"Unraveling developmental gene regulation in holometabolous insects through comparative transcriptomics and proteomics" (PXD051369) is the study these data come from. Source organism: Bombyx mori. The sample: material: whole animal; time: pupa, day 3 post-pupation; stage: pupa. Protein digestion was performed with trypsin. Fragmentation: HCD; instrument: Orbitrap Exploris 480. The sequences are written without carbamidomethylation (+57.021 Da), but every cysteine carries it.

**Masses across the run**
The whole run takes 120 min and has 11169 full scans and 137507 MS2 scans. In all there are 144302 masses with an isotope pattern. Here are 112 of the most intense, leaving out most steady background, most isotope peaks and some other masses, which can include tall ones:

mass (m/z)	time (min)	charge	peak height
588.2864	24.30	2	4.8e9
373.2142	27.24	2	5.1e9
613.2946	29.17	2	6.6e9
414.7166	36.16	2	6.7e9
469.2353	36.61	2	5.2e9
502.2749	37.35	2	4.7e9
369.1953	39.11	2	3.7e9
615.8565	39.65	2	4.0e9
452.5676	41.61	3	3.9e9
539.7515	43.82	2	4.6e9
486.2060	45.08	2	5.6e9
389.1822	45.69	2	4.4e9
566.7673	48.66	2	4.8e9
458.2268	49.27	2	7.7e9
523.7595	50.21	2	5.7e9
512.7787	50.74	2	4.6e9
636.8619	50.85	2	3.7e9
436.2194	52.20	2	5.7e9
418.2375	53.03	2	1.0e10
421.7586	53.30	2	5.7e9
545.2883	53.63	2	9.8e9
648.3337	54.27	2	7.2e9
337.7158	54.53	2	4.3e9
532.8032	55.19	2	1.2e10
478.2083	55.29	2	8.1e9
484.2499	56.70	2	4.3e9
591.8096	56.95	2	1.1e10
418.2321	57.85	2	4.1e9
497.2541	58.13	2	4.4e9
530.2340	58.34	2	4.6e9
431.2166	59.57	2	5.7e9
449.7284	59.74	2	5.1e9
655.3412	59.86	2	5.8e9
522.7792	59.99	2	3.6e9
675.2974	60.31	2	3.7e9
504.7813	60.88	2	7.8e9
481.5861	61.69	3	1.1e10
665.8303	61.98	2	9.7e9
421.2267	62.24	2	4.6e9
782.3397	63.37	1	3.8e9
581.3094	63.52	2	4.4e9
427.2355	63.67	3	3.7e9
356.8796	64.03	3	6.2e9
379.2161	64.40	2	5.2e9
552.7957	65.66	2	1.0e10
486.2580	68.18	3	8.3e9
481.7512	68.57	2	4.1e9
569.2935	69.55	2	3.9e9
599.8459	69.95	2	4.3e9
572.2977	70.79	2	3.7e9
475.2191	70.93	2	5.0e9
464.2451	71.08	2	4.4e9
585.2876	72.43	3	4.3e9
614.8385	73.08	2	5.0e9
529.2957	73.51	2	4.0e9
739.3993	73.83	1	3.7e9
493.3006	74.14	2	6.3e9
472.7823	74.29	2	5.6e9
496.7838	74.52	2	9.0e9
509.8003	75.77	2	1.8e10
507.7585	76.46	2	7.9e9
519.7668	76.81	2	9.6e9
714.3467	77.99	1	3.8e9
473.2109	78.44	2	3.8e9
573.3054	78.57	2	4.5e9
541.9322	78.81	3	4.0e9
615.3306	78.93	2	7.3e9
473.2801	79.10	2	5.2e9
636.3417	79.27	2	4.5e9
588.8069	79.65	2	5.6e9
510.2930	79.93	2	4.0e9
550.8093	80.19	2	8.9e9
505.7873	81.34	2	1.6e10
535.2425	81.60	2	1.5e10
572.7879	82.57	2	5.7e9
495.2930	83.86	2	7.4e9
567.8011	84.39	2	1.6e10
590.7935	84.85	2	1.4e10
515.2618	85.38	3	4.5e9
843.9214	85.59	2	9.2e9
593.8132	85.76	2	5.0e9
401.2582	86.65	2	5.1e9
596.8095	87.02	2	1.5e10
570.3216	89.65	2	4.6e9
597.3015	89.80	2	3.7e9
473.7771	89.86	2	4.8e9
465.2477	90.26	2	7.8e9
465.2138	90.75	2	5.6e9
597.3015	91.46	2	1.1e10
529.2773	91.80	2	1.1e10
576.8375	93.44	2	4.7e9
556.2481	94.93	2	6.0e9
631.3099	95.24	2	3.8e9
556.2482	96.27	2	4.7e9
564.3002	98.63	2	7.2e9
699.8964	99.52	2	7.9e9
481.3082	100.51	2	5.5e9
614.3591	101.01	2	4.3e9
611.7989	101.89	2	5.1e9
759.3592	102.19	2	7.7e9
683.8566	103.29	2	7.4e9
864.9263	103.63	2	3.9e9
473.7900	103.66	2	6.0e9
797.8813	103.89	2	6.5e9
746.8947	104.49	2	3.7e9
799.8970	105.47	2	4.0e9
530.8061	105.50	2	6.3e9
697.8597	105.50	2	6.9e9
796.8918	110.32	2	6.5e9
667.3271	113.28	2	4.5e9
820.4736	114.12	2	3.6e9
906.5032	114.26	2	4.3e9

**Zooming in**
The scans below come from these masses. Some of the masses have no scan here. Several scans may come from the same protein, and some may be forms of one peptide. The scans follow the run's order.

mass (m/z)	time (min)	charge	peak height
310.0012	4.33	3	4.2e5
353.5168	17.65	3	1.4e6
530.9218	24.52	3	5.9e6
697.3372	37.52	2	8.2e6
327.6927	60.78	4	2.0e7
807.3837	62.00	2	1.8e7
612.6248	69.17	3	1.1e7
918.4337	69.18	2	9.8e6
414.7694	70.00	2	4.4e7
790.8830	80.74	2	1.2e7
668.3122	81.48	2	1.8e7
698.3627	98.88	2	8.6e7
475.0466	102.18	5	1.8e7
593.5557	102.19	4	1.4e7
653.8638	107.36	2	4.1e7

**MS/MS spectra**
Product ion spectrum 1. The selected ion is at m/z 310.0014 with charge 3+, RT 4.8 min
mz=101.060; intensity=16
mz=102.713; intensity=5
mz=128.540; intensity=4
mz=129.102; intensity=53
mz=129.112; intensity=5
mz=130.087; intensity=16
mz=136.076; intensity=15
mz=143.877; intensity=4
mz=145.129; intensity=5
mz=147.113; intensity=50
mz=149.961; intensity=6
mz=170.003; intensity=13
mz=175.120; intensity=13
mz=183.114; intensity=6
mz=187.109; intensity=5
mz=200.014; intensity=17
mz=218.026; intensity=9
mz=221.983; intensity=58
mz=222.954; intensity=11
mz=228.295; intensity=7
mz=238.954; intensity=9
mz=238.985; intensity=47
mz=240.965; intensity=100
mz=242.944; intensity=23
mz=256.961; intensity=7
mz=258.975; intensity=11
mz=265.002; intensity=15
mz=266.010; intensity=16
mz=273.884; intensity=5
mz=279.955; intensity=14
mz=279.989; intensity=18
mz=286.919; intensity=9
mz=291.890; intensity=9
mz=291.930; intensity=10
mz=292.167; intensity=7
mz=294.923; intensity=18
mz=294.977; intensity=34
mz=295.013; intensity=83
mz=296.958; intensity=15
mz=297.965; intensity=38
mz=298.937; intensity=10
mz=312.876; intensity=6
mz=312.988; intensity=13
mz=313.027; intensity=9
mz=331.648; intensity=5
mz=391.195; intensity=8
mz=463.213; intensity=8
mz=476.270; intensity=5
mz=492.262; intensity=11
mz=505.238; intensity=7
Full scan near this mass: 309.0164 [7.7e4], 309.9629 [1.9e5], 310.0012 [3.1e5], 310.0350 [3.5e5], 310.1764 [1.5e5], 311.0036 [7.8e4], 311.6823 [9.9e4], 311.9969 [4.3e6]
Fragment ions: none made
Top hit: none found

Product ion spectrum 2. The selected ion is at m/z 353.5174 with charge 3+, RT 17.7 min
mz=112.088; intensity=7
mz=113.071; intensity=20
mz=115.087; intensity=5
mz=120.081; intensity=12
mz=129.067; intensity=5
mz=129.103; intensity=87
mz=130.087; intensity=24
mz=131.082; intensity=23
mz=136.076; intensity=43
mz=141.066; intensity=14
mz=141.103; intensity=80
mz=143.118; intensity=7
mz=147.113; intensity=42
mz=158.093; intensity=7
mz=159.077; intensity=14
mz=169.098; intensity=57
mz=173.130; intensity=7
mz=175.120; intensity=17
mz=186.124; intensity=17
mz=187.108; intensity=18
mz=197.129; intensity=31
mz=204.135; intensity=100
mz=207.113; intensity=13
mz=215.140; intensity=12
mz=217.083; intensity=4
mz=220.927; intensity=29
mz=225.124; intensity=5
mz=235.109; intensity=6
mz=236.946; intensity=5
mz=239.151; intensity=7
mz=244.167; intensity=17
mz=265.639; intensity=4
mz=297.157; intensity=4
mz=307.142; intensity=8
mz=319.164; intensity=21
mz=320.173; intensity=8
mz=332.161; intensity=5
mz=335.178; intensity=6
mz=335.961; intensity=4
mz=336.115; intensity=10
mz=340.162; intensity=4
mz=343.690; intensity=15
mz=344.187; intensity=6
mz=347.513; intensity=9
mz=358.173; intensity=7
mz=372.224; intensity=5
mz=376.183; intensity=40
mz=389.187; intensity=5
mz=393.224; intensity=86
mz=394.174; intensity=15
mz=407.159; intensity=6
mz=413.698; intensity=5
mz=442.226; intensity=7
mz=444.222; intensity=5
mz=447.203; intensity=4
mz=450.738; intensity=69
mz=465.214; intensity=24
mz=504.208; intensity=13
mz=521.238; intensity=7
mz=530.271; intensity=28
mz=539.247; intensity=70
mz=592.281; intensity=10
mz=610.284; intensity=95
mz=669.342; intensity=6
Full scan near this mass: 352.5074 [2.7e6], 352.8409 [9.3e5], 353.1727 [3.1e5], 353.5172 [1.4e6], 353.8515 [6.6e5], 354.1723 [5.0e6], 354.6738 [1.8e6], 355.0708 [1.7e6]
Fragment ions: 393.22 = y7++ | 450.74 = y8++ | 530.27 = y5 | 131.08 = a2 | 175.12 = y1 | 343.69 = y6++ | 141.07 = b2-H2O | 159.08 = b2 | 347.51 = precursor-H2O+++ | 158.09 = y1-NH3 | 442.23 = y8-NH3++ | 112.09 = R-NH3 immonium | 669.34 = y6-NH3 | 335.18 = y6-NH3++ | 265.64 = y5++
Top hit: GTDVRPNSGR
How sure: firm
Not ruled out: -
Protein: Agenet-like domain-containing protein (A0A8R2LVM1)

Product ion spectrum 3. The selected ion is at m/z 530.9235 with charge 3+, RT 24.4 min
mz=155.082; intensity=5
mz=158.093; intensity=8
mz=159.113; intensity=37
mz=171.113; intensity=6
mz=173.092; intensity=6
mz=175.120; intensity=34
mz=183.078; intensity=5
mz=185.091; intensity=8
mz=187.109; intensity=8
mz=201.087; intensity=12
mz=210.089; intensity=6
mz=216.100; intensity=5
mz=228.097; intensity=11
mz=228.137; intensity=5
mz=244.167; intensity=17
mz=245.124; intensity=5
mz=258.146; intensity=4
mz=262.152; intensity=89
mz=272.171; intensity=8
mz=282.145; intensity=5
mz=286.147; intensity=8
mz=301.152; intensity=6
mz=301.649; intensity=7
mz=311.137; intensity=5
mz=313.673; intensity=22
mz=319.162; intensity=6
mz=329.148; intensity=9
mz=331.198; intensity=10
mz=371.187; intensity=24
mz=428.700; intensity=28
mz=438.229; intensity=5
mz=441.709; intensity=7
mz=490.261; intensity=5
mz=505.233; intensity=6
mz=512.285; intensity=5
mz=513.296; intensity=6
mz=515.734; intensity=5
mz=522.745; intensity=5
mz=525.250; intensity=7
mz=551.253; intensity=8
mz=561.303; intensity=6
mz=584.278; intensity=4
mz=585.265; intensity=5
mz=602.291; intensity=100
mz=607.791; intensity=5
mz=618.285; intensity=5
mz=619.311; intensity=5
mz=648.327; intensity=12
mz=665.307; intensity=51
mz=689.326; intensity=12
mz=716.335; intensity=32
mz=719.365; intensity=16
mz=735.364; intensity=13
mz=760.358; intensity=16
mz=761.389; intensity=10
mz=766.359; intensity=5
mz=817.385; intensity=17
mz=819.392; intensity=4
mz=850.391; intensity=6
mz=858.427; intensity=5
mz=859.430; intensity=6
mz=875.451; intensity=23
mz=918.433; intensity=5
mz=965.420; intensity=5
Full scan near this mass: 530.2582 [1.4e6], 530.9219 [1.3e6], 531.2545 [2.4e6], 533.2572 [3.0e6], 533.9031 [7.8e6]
Fragment ions: 262.15 = y2 | 665.31 = b12++ | 175.12 = y1 | 428.70 = b7++ | 371.19 = b6++ | 313.67 = b5++ | 735.36 = y7 | 648.33 = y6 | 158.09 = y1-NH3 | 551.25 = b10++ | 525.25 = precursor-NH3+++ | 850.39 = y8 | 561.30 = y5 | 965.42 = y9 | 607.79 = b11++ | 515.73 = b9++ | 490.26 = y4 | 245.12 = y2-NH3
Top hit: RRPTDDDSSALDSR
How sure: firm
Not ruled out: -
Protein: Agenet-like domain-containing protein (A0A8R2LVM1)
Looks chimeric with: EAVAAENEAR, 2+, precursor 530.26. Ions: 201.09 = b2 | 618.29 = y5 | 689.33 = y6 | 760.36 = y7 | 859.43 = y8

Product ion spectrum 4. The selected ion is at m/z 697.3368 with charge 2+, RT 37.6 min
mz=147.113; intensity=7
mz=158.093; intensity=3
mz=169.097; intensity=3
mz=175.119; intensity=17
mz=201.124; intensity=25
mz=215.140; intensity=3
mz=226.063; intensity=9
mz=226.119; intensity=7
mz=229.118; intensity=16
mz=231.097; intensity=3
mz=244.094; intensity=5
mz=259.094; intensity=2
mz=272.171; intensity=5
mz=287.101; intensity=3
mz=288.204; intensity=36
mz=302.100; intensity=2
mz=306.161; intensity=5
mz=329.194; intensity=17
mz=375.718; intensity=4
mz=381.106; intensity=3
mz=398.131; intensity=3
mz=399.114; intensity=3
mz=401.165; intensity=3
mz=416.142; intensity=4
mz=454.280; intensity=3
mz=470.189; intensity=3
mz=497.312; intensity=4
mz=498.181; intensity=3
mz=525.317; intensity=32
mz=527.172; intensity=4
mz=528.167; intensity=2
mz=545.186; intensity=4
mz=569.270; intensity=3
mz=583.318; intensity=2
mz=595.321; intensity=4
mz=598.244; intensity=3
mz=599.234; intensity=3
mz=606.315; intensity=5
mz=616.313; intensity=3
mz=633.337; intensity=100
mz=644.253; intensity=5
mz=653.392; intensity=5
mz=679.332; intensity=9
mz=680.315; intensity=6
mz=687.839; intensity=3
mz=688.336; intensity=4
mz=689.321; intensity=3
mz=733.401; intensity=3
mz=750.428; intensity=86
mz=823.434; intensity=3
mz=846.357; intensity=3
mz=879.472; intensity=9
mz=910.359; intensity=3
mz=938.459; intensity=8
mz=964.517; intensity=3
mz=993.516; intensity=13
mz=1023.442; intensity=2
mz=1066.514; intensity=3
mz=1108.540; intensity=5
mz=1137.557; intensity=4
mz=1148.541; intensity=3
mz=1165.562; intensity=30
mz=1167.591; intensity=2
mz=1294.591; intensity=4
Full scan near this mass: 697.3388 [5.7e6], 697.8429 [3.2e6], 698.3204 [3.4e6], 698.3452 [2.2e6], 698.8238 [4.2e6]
Fragment ions: 750.43 = y7 | 525.32 = y5 | 1165.56 = y11 | 201.12 = a2 | 329.19 = y3 | 175.12 = y1 | 229.12 = b2 | 993.52 = y9 | 879.47 = y8 | 226.12 = int PQ | 244.09 = int NE | 644.25 = b6 | 1108.54 = y10 | 272.17 = y2 | 416.14 = int EGDN | 688.34 = precursor-H2O++ | 375.72 = y7++ | 498.18 = b5-NH3 | 401.17 = b4 | 1148.54 = y11-NH3 | 158.09 = y1-NH3 | 733.40 = y7-NH3 | 287.10 = int GDN | 302.10 = int EGD
Top hit: VEGDNEPQPVGPR
How sure: firm
Not ruled out: -
Protein: Agenet-like domain-containing protein (A0A8R2LVM1)
Looks chimeric with: EEAQDEVEKYR, 2+, precursor 698.32. Ions: 259.09 = b2 | 595.32 = y4 | 823.43 = y6 | 938.46 = y7 | 1066.51 = y8 | 1137.56 = y9

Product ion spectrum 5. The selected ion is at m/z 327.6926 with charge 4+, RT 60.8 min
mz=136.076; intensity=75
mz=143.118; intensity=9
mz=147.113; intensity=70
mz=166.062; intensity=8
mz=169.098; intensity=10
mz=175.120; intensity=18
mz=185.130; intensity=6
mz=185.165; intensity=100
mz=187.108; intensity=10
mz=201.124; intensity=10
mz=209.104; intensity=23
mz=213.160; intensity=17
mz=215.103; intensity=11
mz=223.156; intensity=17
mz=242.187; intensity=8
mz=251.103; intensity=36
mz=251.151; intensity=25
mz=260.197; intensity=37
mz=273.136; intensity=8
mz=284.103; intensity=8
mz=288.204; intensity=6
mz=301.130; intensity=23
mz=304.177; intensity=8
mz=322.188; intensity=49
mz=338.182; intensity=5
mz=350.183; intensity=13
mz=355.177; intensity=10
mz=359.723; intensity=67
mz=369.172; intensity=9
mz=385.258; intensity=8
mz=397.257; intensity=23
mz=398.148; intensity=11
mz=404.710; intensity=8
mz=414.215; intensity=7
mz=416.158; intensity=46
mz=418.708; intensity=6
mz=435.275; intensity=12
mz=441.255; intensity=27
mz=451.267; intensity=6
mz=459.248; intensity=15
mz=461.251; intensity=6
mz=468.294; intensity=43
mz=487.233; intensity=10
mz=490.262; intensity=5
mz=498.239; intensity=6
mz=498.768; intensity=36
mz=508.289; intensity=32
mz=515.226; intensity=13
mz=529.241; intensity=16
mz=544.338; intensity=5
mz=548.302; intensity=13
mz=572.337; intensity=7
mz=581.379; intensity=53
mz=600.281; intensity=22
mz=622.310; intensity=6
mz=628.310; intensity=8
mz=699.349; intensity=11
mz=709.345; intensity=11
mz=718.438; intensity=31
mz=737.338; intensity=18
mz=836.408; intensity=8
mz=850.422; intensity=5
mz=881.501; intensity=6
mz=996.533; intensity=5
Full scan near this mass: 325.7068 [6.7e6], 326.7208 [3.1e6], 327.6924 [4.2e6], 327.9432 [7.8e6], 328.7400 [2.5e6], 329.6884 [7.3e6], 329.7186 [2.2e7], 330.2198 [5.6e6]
Fragment ions: 185.17 = a2 | 136.08 = Y immonium | 147.11 = y1 | 359.72 = y6++ | 581.38 = y5 | 322.19 = int HIA | 416.16 = int DYH | 468.29 = y4 | 260.20 = y2 | 498.77 = y8++ | 718.44 = y6 | 441.26 = y7++ | 251.15 = int HI | 397.26 = y3 | 301.13 = int YH | 209.10 = int AH | 213.16 = b2 | 223.16 = int HI-CO | 529.24 = int DYHI | 459.25 = int HIAH | 515.23 = int VDYH | 548.30 = y9++ | 435.28 = int IAHL | 215.10 = int VD | 187.11 = int VD-CO | 242.19 = y2-H2O | 273.14 = int YH-CO | 414.22 = int YHI | 881.50 = y7 | 451.27 = y4-NH3 | 185.13 = int IA | 996.53 = y8
Top hit: VLVDYHIAHLK
How sure: firm
Not ruled out: -
Protein: Agenet-like domain-containing protein (A0A8R2LVM1)

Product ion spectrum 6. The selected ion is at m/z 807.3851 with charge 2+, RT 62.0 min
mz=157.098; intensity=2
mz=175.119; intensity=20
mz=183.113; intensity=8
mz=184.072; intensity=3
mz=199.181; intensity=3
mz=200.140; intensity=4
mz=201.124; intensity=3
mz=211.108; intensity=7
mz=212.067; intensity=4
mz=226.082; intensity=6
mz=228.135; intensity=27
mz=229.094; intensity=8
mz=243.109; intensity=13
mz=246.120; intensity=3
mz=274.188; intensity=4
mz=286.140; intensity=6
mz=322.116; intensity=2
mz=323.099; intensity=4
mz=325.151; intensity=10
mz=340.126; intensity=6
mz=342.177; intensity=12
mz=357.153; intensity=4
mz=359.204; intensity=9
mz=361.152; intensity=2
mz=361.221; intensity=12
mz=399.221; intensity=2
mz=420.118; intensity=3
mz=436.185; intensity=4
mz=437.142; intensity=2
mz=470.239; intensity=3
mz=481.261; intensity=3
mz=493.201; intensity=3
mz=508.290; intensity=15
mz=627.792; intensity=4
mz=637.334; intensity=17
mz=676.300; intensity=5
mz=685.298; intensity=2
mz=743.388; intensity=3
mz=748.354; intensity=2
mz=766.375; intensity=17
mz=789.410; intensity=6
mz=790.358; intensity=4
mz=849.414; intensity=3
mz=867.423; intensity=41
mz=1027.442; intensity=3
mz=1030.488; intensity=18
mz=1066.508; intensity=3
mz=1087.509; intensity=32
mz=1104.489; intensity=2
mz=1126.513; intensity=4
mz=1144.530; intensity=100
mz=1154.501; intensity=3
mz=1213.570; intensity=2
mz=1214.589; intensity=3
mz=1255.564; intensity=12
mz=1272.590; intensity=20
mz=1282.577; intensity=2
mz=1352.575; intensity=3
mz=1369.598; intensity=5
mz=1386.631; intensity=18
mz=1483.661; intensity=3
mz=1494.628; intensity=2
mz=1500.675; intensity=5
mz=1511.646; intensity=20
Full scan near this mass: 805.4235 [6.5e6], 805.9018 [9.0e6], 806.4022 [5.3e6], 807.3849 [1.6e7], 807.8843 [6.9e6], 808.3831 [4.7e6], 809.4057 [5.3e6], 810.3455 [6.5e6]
Fragment ions: 1144.53 = y10 | 867.42 = y7 | 1087.51 = y9 | 228.14 = b2 | 175.12 = y1 | 1272.59 = y11 | 1386.63 = y12 | 1030.49 = y8 | 766.38 = y6 | 637.33 = y5 | 508.29 = y4 | 243.11 = int NQ | 361.22 = y3 | 1255.56 = y11-NH3 | 342.18 = b3 | 325.15 = b3-NH3 | 229.09 = int NN | 211.11 = b2-NH3 | 1369.60 = y12-NH3 | 1500.68 = y13 | 357.15 = int NNQ | 200.14 = a2 | 627.79 = y11-H2O++ | 274.19 = y2 | 1126.51 = y10-H2O | 1483.66 = y13-NH3 | 470.24 = b4 | 849.41 = y7-H2O
Top hit: INNQGGYTEEFSVR
How sure: firm
Not ruled out: -
Protein: Agenet-like domain-containing protein (A0A8R2LVM1)

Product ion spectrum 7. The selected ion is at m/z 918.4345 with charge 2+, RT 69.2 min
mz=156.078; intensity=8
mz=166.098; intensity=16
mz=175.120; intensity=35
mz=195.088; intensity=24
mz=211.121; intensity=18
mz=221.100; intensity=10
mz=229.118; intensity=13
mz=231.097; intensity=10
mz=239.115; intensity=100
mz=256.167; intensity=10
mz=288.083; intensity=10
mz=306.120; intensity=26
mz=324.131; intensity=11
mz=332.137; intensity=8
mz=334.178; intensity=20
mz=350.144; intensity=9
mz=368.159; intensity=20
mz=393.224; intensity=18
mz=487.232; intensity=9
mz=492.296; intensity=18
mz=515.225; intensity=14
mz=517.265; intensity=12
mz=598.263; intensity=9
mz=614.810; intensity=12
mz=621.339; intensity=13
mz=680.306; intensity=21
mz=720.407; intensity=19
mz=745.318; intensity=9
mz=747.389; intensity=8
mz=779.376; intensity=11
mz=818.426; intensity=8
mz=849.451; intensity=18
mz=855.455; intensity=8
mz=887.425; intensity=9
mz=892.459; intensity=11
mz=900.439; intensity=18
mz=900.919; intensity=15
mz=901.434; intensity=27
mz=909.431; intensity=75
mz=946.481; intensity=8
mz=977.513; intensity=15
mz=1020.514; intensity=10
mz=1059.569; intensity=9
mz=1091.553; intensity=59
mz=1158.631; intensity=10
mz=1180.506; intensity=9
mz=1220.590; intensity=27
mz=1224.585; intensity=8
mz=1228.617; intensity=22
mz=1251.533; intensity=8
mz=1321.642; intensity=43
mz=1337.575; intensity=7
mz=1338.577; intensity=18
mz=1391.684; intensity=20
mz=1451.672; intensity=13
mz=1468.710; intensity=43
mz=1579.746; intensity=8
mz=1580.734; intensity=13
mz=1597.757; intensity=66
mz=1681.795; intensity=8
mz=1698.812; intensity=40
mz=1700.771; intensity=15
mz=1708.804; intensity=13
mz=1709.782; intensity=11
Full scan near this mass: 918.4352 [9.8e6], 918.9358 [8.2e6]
Fragment ions: 239.12 = b2 | 909.43 = precursor-H2O++ | 1597.76 = y13 | 1091.55 = y9 | 1321.64 = y11 | 1468.71 = y12 | 1698.81 = y14 | 175.12 = y1 | 1220.59 = y10 | 368.16 = b3 | 720.41 = y6 | 492.30 = y4 | 849.45 = y7 | 211.12 = a2 | 393.22 = y3 | 977.51 = y8 | 515.23 = b4 | 229.12 = int EV | 1580.73 = y13-NH3 | 621.34 = y5 | 1451.67 = y12-NH3 | 231.10 = int TE | 598.26 = b5-H2O | 350.14 = b3-H2O | 487.23 = a4 | 745.32 = b6 | 1579.75 = y13-H2O
Top hit: HTEFTENQEVEVFAR
How sure: firm
Not ruled out: -
Protein: Agenet-like domain-containing protein (A0A8R2LVM1)

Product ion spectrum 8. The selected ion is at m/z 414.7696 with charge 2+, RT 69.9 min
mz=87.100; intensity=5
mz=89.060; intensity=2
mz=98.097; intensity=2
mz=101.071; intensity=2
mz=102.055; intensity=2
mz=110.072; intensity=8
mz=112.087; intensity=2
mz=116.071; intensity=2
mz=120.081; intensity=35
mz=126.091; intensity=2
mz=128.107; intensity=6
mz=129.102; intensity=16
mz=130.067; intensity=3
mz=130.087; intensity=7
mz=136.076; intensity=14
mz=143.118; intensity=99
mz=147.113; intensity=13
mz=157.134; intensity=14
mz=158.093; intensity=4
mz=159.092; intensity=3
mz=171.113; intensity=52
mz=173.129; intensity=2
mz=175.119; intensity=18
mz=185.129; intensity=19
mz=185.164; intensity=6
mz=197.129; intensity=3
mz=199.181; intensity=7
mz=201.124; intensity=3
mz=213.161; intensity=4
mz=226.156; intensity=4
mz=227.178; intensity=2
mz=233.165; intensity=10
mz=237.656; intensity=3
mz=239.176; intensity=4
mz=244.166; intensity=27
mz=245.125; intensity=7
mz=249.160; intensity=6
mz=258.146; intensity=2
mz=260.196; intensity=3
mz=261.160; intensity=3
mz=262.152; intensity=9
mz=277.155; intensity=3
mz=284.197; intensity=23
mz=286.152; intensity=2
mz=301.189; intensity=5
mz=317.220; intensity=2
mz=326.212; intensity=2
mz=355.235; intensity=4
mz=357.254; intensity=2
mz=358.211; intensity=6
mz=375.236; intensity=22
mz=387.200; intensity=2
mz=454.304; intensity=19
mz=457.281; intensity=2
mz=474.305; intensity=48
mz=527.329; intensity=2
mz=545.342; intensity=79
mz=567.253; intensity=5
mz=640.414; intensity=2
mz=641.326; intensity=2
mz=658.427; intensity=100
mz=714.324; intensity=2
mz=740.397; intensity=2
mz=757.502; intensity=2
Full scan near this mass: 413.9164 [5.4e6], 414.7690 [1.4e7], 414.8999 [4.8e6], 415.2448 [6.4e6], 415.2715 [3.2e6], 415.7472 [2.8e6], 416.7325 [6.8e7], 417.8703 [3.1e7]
Fragment ions: 658.43 = y6 | 143.12 = a2 | 545.34 = y5 | 171.11 = b2 | 474.31 = y4 | 284.20 = b3 | 375.24 = y3 | 454.30 = b5 | 185.13 = int LA | 175.12 = y1 | 157.13 = int LA-CO | 262.15 = y2 | 245.13 = y2-NH3 | 185.16 = int VL-CO | 358.21 = y3-NH3 | 355.24 = b4 | 213.16 = int VL | 158.09 = y1-NH3 | 201.12 = int LS | 237.66 = y4++ | 112.09 = R-NH3 immonium | 640.41 = y6-H2O | 173.13 = int LS-CO | 757.50 = y7 | 457.28 = y4-NH3 | 527.33 = y5-H2O
Top hit: AVLAVLSR
How sure: firm
Not ruled out: -
Protein: Agenet-like domain-containing protein (A0A8R2LVM1)

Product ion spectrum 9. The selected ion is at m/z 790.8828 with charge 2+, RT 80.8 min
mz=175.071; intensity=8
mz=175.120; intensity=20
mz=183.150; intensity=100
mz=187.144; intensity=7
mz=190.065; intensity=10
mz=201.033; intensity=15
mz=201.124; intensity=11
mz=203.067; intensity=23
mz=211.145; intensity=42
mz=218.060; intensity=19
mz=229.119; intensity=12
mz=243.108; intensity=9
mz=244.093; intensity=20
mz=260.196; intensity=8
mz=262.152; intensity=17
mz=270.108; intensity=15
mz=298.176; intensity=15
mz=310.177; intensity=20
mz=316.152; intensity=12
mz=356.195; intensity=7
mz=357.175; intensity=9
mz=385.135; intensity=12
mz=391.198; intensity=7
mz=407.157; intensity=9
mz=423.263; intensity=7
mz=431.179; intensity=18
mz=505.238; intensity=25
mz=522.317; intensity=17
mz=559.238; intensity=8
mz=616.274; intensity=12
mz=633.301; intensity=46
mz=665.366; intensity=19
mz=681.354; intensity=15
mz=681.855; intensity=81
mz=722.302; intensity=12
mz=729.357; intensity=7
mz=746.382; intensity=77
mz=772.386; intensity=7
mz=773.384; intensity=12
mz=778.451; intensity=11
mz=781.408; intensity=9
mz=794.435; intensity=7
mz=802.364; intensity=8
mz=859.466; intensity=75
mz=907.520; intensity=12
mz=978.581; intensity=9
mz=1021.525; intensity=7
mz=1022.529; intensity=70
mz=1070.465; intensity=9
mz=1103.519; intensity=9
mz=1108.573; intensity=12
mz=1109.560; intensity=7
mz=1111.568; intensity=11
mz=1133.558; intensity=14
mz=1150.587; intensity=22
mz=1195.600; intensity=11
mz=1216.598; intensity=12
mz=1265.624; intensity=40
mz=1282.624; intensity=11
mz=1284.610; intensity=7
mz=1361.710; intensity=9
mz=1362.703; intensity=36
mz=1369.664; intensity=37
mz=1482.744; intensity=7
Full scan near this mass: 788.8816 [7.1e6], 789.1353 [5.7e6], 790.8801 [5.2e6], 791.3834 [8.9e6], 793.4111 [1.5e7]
Fragment ions: 746.38 = y6 | 859.47 = y7 | 1022.53 = y8 | 633.30 = y5 | 1265.62 = y10 | 505.24 = y4 | 203.07 = b2 | 1150.59 = y9 | 175.12 = y1 | 244.09 = int DQ | 431.18 = b4 | 262.15 = y2 | 1133.56 = y9-NH3 | 722.30 = b6 | 316.15 = b3 | 616.27 = y5-NH3 | 229.12 = int DL | 201.12 = int DL-CO | 357.18 = int LDQ | 243.11 = int QN | 407.16 = int DQY | 175.07 = a2 | 559.24 = b5 | 729.36 = y6-NH3 | 391.20 = y3 | 356.20 = int LQN
Top hit: SDLDQYLLQNESR
How sure: firm
Not ruled out: -
Protein: Vesicle transport protein (A0A8R2GC48)

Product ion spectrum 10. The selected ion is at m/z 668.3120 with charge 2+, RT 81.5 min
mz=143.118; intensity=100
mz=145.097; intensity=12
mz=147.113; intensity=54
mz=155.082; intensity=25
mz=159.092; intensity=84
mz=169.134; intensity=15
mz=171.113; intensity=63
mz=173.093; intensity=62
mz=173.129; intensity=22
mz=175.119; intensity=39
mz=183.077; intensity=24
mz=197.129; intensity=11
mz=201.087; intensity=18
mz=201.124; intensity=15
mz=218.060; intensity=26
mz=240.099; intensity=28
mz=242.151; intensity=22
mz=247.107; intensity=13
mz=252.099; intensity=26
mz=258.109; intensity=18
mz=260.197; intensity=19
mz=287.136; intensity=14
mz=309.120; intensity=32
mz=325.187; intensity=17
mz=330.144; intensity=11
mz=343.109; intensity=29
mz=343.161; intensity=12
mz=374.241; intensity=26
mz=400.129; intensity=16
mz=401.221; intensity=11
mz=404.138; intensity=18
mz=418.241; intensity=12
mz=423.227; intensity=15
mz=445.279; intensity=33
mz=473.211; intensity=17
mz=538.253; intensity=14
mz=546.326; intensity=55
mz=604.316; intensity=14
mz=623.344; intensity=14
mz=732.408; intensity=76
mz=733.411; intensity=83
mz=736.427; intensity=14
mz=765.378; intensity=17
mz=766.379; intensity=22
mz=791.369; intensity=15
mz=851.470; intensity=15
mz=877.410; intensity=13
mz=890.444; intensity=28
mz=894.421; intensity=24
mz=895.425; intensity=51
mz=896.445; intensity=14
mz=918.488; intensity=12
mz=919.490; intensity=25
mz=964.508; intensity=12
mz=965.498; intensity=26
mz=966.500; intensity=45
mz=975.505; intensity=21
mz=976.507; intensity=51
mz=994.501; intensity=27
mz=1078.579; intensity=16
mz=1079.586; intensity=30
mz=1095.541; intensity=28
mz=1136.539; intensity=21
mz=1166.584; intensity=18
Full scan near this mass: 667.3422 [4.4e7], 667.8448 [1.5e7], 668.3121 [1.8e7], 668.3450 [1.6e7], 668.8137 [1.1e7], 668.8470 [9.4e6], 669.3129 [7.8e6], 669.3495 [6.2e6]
Fragment ions: 159.09 = W immonium | 732.41 = y6 | 173.09 = a2 | 546.33 = y5 | 147.11 = y1 | 445.28 = y4 | 343.11 = b3-H2O | 374.24 = y3 | 183.08 = b2-H2O | 975.51 = y8 | 260.20 = y2 | 201.09 = b2 | 404.14 = int CGW | 400.13 = b4-H2O | 287.14 = int TAN | 918.49 = y7
Top hit: EACGWWTANIK
How sure: firm
Not ruled out: -
Protein: Agenet-like domain-containing protein (A0A8R2LVM1)
Looks chimeric with: GLATVENLDFEK, 2+, precursor 668.34. Ions: 171.11 = b2 | 242.15 = b3 | 423.23 = y3 | 538.25 = y4 | 765.38 = y6 | 894.42 = y7

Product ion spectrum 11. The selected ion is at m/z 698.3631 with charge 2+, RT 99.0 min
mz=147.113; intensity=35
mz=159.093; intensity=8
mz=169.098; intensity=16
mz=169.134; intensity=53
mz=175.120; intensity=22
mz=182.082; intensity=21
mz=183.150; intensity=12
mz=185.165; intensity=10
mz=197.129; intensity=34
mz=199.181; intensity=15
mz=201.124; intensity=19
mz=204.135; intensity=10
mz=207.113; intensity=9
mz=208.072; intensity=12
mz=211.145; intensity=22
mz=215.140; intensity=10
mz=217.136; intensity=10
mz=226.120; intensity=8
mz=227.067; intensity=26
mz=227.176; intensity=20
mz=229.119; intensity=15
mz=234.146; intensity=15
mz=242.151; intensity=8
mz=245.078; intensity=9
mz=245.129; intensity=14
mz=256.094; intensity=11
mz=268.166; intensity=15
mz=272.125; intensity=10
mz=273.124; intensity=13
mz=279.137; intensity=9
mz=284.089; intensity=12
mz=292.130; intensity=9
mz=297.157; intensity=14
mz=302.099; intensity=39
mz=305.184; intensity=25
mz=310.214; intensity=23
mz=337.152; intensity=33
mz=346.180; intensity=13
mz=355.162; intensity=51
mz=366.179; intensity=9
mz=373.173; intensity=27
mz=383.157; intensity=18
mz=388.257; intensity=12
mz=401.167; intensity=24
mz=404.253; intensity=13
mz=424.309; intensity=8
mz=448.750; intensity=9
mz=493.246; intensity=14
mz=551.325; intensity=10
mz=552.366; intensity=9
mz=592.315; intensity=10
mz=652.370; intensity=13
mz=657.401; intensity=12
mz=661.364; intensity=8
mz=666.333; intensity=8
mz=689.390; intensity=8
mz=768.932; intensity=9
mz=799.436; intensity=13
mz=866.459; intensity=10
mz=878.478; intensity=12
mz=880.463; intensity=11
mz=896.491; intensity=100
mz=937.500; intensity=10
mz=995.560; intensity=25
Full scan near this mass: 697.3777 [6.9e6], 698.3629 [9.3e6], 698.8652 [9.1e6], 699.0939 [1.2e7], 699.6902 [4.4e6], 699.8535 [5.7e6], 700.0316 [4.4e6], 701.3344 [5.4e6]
Fragment ions: 896.49 = y8 | 302.10 = b3 | 147.11 = y1 | 373.17 = a4 | 227.07 = b2-H2O | 995.56 = y9 | 305.18 = y3 | 401.17 = b4 | 383.16 = b4-H2O | 493.25 = int PFTF | 404.25 = y4 | 652.37 = y6 | 346.18 = int PFT | 799.44 = y7 | 878.48 = y8-H2O | 284.09 = b3-H2O | 272.13 = int DGV | 551.33 = y5 | 592.32 = int PFTFV | 448.75 = y8++ | 245.08 = b2
Top hit: EDGVVPFTFVGTK
How sure: firm
Not ruled out: -
Protein: Agenet-like domain-containing protein (A0A8R2LVM1)

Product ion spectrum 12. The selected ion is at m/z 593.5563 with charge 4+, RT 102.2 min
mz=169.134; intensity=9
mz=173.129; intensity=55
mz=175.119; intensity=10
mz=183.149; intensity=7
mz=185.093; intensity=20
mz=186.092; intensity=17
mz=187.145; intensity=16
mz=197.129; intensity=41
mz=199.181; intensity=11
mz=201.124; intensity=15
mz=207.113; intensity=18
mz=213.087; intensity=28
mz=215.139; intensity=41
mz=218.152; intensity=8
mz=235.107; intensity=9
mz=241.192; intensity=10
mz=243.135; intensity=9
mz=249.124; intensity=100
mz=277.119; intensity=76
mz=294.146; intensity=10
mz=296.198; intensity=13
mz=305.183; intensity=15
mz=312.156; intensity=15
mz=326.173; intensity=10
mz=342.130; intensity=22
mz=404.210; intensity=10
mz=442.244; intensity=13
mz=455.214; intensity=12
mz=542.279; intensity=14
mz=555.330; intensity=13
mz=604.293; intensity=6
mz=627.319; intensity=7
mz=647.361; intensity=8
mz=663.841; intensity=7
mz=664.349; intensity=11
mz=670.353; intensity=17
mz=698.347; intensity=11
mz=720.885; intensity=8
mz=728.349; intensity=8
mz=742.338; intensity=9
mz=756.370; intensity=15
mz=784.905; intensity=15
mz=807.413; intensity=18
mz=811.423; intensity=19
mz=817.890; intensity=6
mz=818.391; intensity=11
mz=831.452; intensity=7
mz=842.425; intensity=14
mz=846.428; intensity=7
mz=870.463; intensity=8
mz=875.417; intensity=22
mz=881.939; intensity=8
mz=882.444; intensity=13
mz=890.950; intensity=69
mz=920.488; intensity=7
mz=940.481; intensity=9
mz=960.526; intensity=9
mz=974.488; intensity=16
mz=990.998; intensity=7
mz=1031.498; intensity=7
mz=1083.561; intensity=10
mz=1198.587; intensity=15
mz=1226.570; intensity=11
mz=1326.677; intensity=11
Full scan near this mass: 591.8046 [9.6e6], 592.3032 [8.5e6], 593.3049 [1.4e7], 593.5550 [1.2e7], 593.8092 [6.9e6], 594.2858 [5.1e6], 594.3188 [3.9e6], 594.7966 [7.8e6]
Fragment ions: 249.12 = a2 | 277.12 = b2 | 890.95 = y15++ | 197.13 = int VP | 215.14 = int IT | 213.09 = int PD | 342.13 = int PDE | 185.09 = int PD-CO | 807.41 = y7 | 670.35 = y6 | 187.15 = int IT-CO | 1198.59 = y10 | 201.12 = y2-NH3 | 305.18 = y3 | 784.91 = y13++ | 312.16 = int VPD | 542.28 = y9++ | 842.43 = y14++ | 442.24 = y4 | 555.33 = y5 | 882.44 = y15-NH3++ | 455.21 = int PDEL | 1326.68 = y11 | 664.35 = y11++ 13C | 1083.56 = y9 | 404.21 = y7++ | 169.13 = int VP-CO | 243.14 = int EI | 940.48 = y16++ | 218.15 = y2 | 881.94 = y15-H2O++ | 920.49 = y8 | 627.32 = y16+++ | 663.84 = y11++ | 991.00 = y17++
Top hit: FEITVPDELKDYLHDIHSAK selected as M+1
How sure: firm
Not ruled out: -
Protein: Agenet-like domain-containing protein (A0A8R2LVM1)

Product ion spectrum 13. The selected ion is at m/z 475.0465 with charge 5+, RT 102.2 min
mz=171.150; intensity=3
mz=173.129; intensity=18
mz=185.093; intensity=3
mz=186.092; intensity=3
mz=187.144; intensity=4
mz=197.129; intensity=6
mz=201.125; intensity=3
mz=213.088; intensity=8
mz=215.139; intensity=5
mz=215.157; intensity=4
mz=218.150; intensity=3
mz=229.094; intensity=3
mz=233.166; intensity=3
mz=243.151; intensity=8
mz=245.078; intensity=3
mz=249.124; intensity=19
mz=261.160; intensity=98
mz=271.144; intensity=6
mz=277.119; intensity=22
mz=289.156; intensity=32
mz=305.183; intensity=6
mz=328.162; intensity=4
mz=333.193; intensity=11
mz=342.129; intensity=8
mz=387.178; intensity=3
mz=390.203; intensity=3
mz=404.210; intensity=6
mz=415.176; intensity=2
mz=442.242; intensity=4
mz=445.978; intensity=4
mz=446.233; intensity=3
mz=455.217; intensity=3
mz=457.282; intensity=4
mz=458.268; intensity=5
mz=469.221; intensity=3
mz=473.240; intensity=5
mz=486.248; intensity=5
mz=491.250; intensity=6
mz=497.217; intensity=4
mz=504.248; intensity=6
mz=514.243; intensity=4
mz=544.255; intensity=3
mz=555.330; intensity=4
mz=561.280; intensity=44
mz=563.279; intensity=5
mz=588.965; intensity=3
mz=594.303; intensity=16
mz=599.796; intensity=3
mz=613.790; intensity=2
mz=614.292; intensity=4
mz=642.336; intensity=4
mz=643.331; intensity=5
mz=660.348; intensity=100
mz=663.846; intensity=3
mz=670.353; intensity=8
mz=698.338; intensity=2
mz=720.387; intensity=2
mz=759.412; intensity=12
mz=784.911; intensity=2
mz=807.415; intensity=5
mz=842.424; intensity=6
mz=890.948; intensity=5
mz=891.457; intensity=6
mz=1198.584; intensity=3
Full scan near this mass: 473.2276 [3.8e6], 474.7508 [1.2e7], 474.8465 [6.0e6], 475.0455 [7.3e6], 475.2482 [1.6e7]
Fragment ions: 277.12 = b2 | 249.12 = a2 | 594.30 = y15+++ | 342.13 = int PDE | 670.35 = y6 | 891.46 = y15++ 13C | 404.21 = y7++ | 842.42 = y14++ | 491.25 = b4 | 305.18 = y3 | 807.42 = y7 | 890.95 = y15++ | 473.24 = b4-H2O | 555.33 = y5 | 442.24 = y4 | 663.85 = y11++ | 455.22 = int PDEL | 201.13 = y2-NH3 | 390.20 = b3 | 599.80 = y10++ | 218.15 = y2 | 1198.58 = y10 | 784.91 = y13++ | 720.39 = y12++ | 698.34 = int PDELKD
Top hit: FEITVPDELKDYLHDIHSAK selected as M+1
How sure: firm
Not ruled out: -
Protein: Agenet-like domain-containing protein (A0A8R2LVM1)

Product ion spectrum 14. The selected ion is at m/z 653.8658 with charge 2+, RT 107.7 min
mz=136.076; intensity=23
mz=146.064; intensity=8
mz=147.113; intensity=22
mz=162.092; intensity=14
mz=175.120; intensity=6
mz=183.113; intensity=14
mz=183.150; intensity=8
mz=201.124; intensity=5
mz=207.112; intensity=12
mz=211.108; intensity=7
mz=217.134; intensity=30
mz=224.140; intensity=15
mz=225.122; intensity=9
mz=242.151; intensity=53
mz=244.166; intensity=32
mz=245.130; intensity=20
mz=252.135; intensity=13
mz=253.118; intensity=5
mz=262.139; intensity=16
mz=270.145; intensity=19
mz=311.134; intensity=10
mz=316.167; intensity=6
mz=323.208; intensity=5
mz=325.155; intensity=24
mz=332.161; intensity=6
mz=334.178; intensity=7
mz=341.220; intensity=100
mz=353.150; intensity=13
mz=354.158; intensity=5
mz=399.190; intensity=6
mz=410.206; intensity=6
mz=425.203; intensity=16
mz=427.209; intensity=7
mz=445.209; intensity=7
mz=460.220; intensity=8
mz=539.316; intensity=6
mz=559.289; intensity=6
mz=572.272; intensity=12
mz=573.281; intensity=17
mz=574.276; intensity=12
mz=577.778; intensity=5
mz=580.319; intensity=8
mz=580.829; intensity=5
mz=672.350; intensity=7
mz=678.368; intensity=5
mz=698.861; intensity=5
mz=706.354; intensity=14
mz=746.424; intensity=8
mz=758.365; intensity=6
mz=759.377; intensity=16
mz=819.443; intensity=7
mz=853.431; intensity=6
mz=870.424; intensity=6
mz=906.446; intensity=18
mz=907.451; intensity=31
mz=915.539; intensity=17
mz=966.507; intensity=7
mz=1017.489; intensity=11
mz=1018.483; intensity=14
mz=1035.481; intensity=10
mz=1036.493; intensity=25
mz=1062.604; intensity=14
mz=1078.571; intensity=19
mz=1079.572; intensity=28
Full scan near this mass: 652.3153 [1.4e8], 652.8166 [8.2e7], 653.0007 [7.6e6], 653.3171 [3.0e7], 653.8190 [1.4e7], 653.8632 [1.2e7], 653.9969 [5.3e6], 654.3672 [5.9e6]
Fragment ions: 341.22 = y3 | 244.17 = y2 | 217.13 = a2 | 147.11 = y1 | 245.13 = b2 | 915.54 = y8 | 1062.60 = y9 | 706.35 = b6 | 460.22 = int PFSQ | 966.51 = b8 | 853.43 = b7 | 559.29 = int PFSQV | 332.16 = int PFS | 678.37 = a6 | 323.21 = y3-H2O
Top hit: FPFSQVFLPPK
How sure: firm
Not ruled out: -
Protein: Agenet-like domain-containing protein (A0A8R2LVM1)

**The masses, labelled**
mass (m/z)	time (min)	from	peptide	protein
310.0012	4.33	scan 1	unknown	-
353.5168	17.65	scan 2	GTDVRPNSGR	Agenet-like domain-containing protein (A0A8R2LVM1)
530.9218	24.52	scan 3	RRPTDDDSSALDSR	Agenet-like domain-containing protein (A0A8R2LVM1)
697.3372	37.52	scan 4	VEGDNEPQPVGPR	Agenet-like domain-containing protein (A0A8R2LVM1)
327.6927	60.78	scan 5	VLVDYHIAHLK	Agenet-like domain-containing protein (A0A8R2LVM1)
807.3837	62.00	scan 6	INNQGGYTEEFSVR	Agenet-like domain-containing protein (A0A8R2LVM1)
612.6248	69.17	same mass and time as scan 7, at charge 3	HTEFTENQEVEVFAR	Agenet-like domain-containing protein (A0A8R2LVM1)
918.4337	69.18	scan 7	HTEFTENQEVEVFAR	Agenet-like domain-containing protein (A0A8R2LVM1)
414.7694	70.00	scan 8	AVLAVLSR	Agenet-like domain-containing protein (A0A8R2LVM1)
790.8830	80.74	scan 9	SDLDQYLLQNESR	Vesicle transport protein (A0A8R2GC48)
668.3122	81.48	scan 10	EACGWWTANIK	Agenet-like domain-containing protein (A0A8R2LVM1)
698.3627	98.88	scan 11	EDGVVPFTFVGTK	Agenet-like domain-containing protein (A0A8R2LVM1)
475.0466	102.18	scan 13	FEITVPDELKDYLHDIHSAK selected as M+1	Agenet-like domain-containing protein (A0A8R2LVM1)
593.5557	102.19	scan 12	FEITVPDELKDYLHDIHSAK selected as M+1	Agenet-like domain-containing protein (A0A8R2LVM1)
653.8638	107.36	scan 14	FPFSQVFLPPK	Agenet-like domain-containing protein (A0A8R2LVM1)

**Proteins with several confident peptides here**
- Scans 2, 3, 4, 5, 6, 7, 8, 10, 11, 12, 13 and 14: 11 peptides of Agenet-like domain-containing protein (A0A8R2LVM1). These scans cover residues 42-52, 57-71, 76-86, 130-149, 173-180, 221-234, 326-351, 359-369, 459-468 and 474-487 of its 547 residues.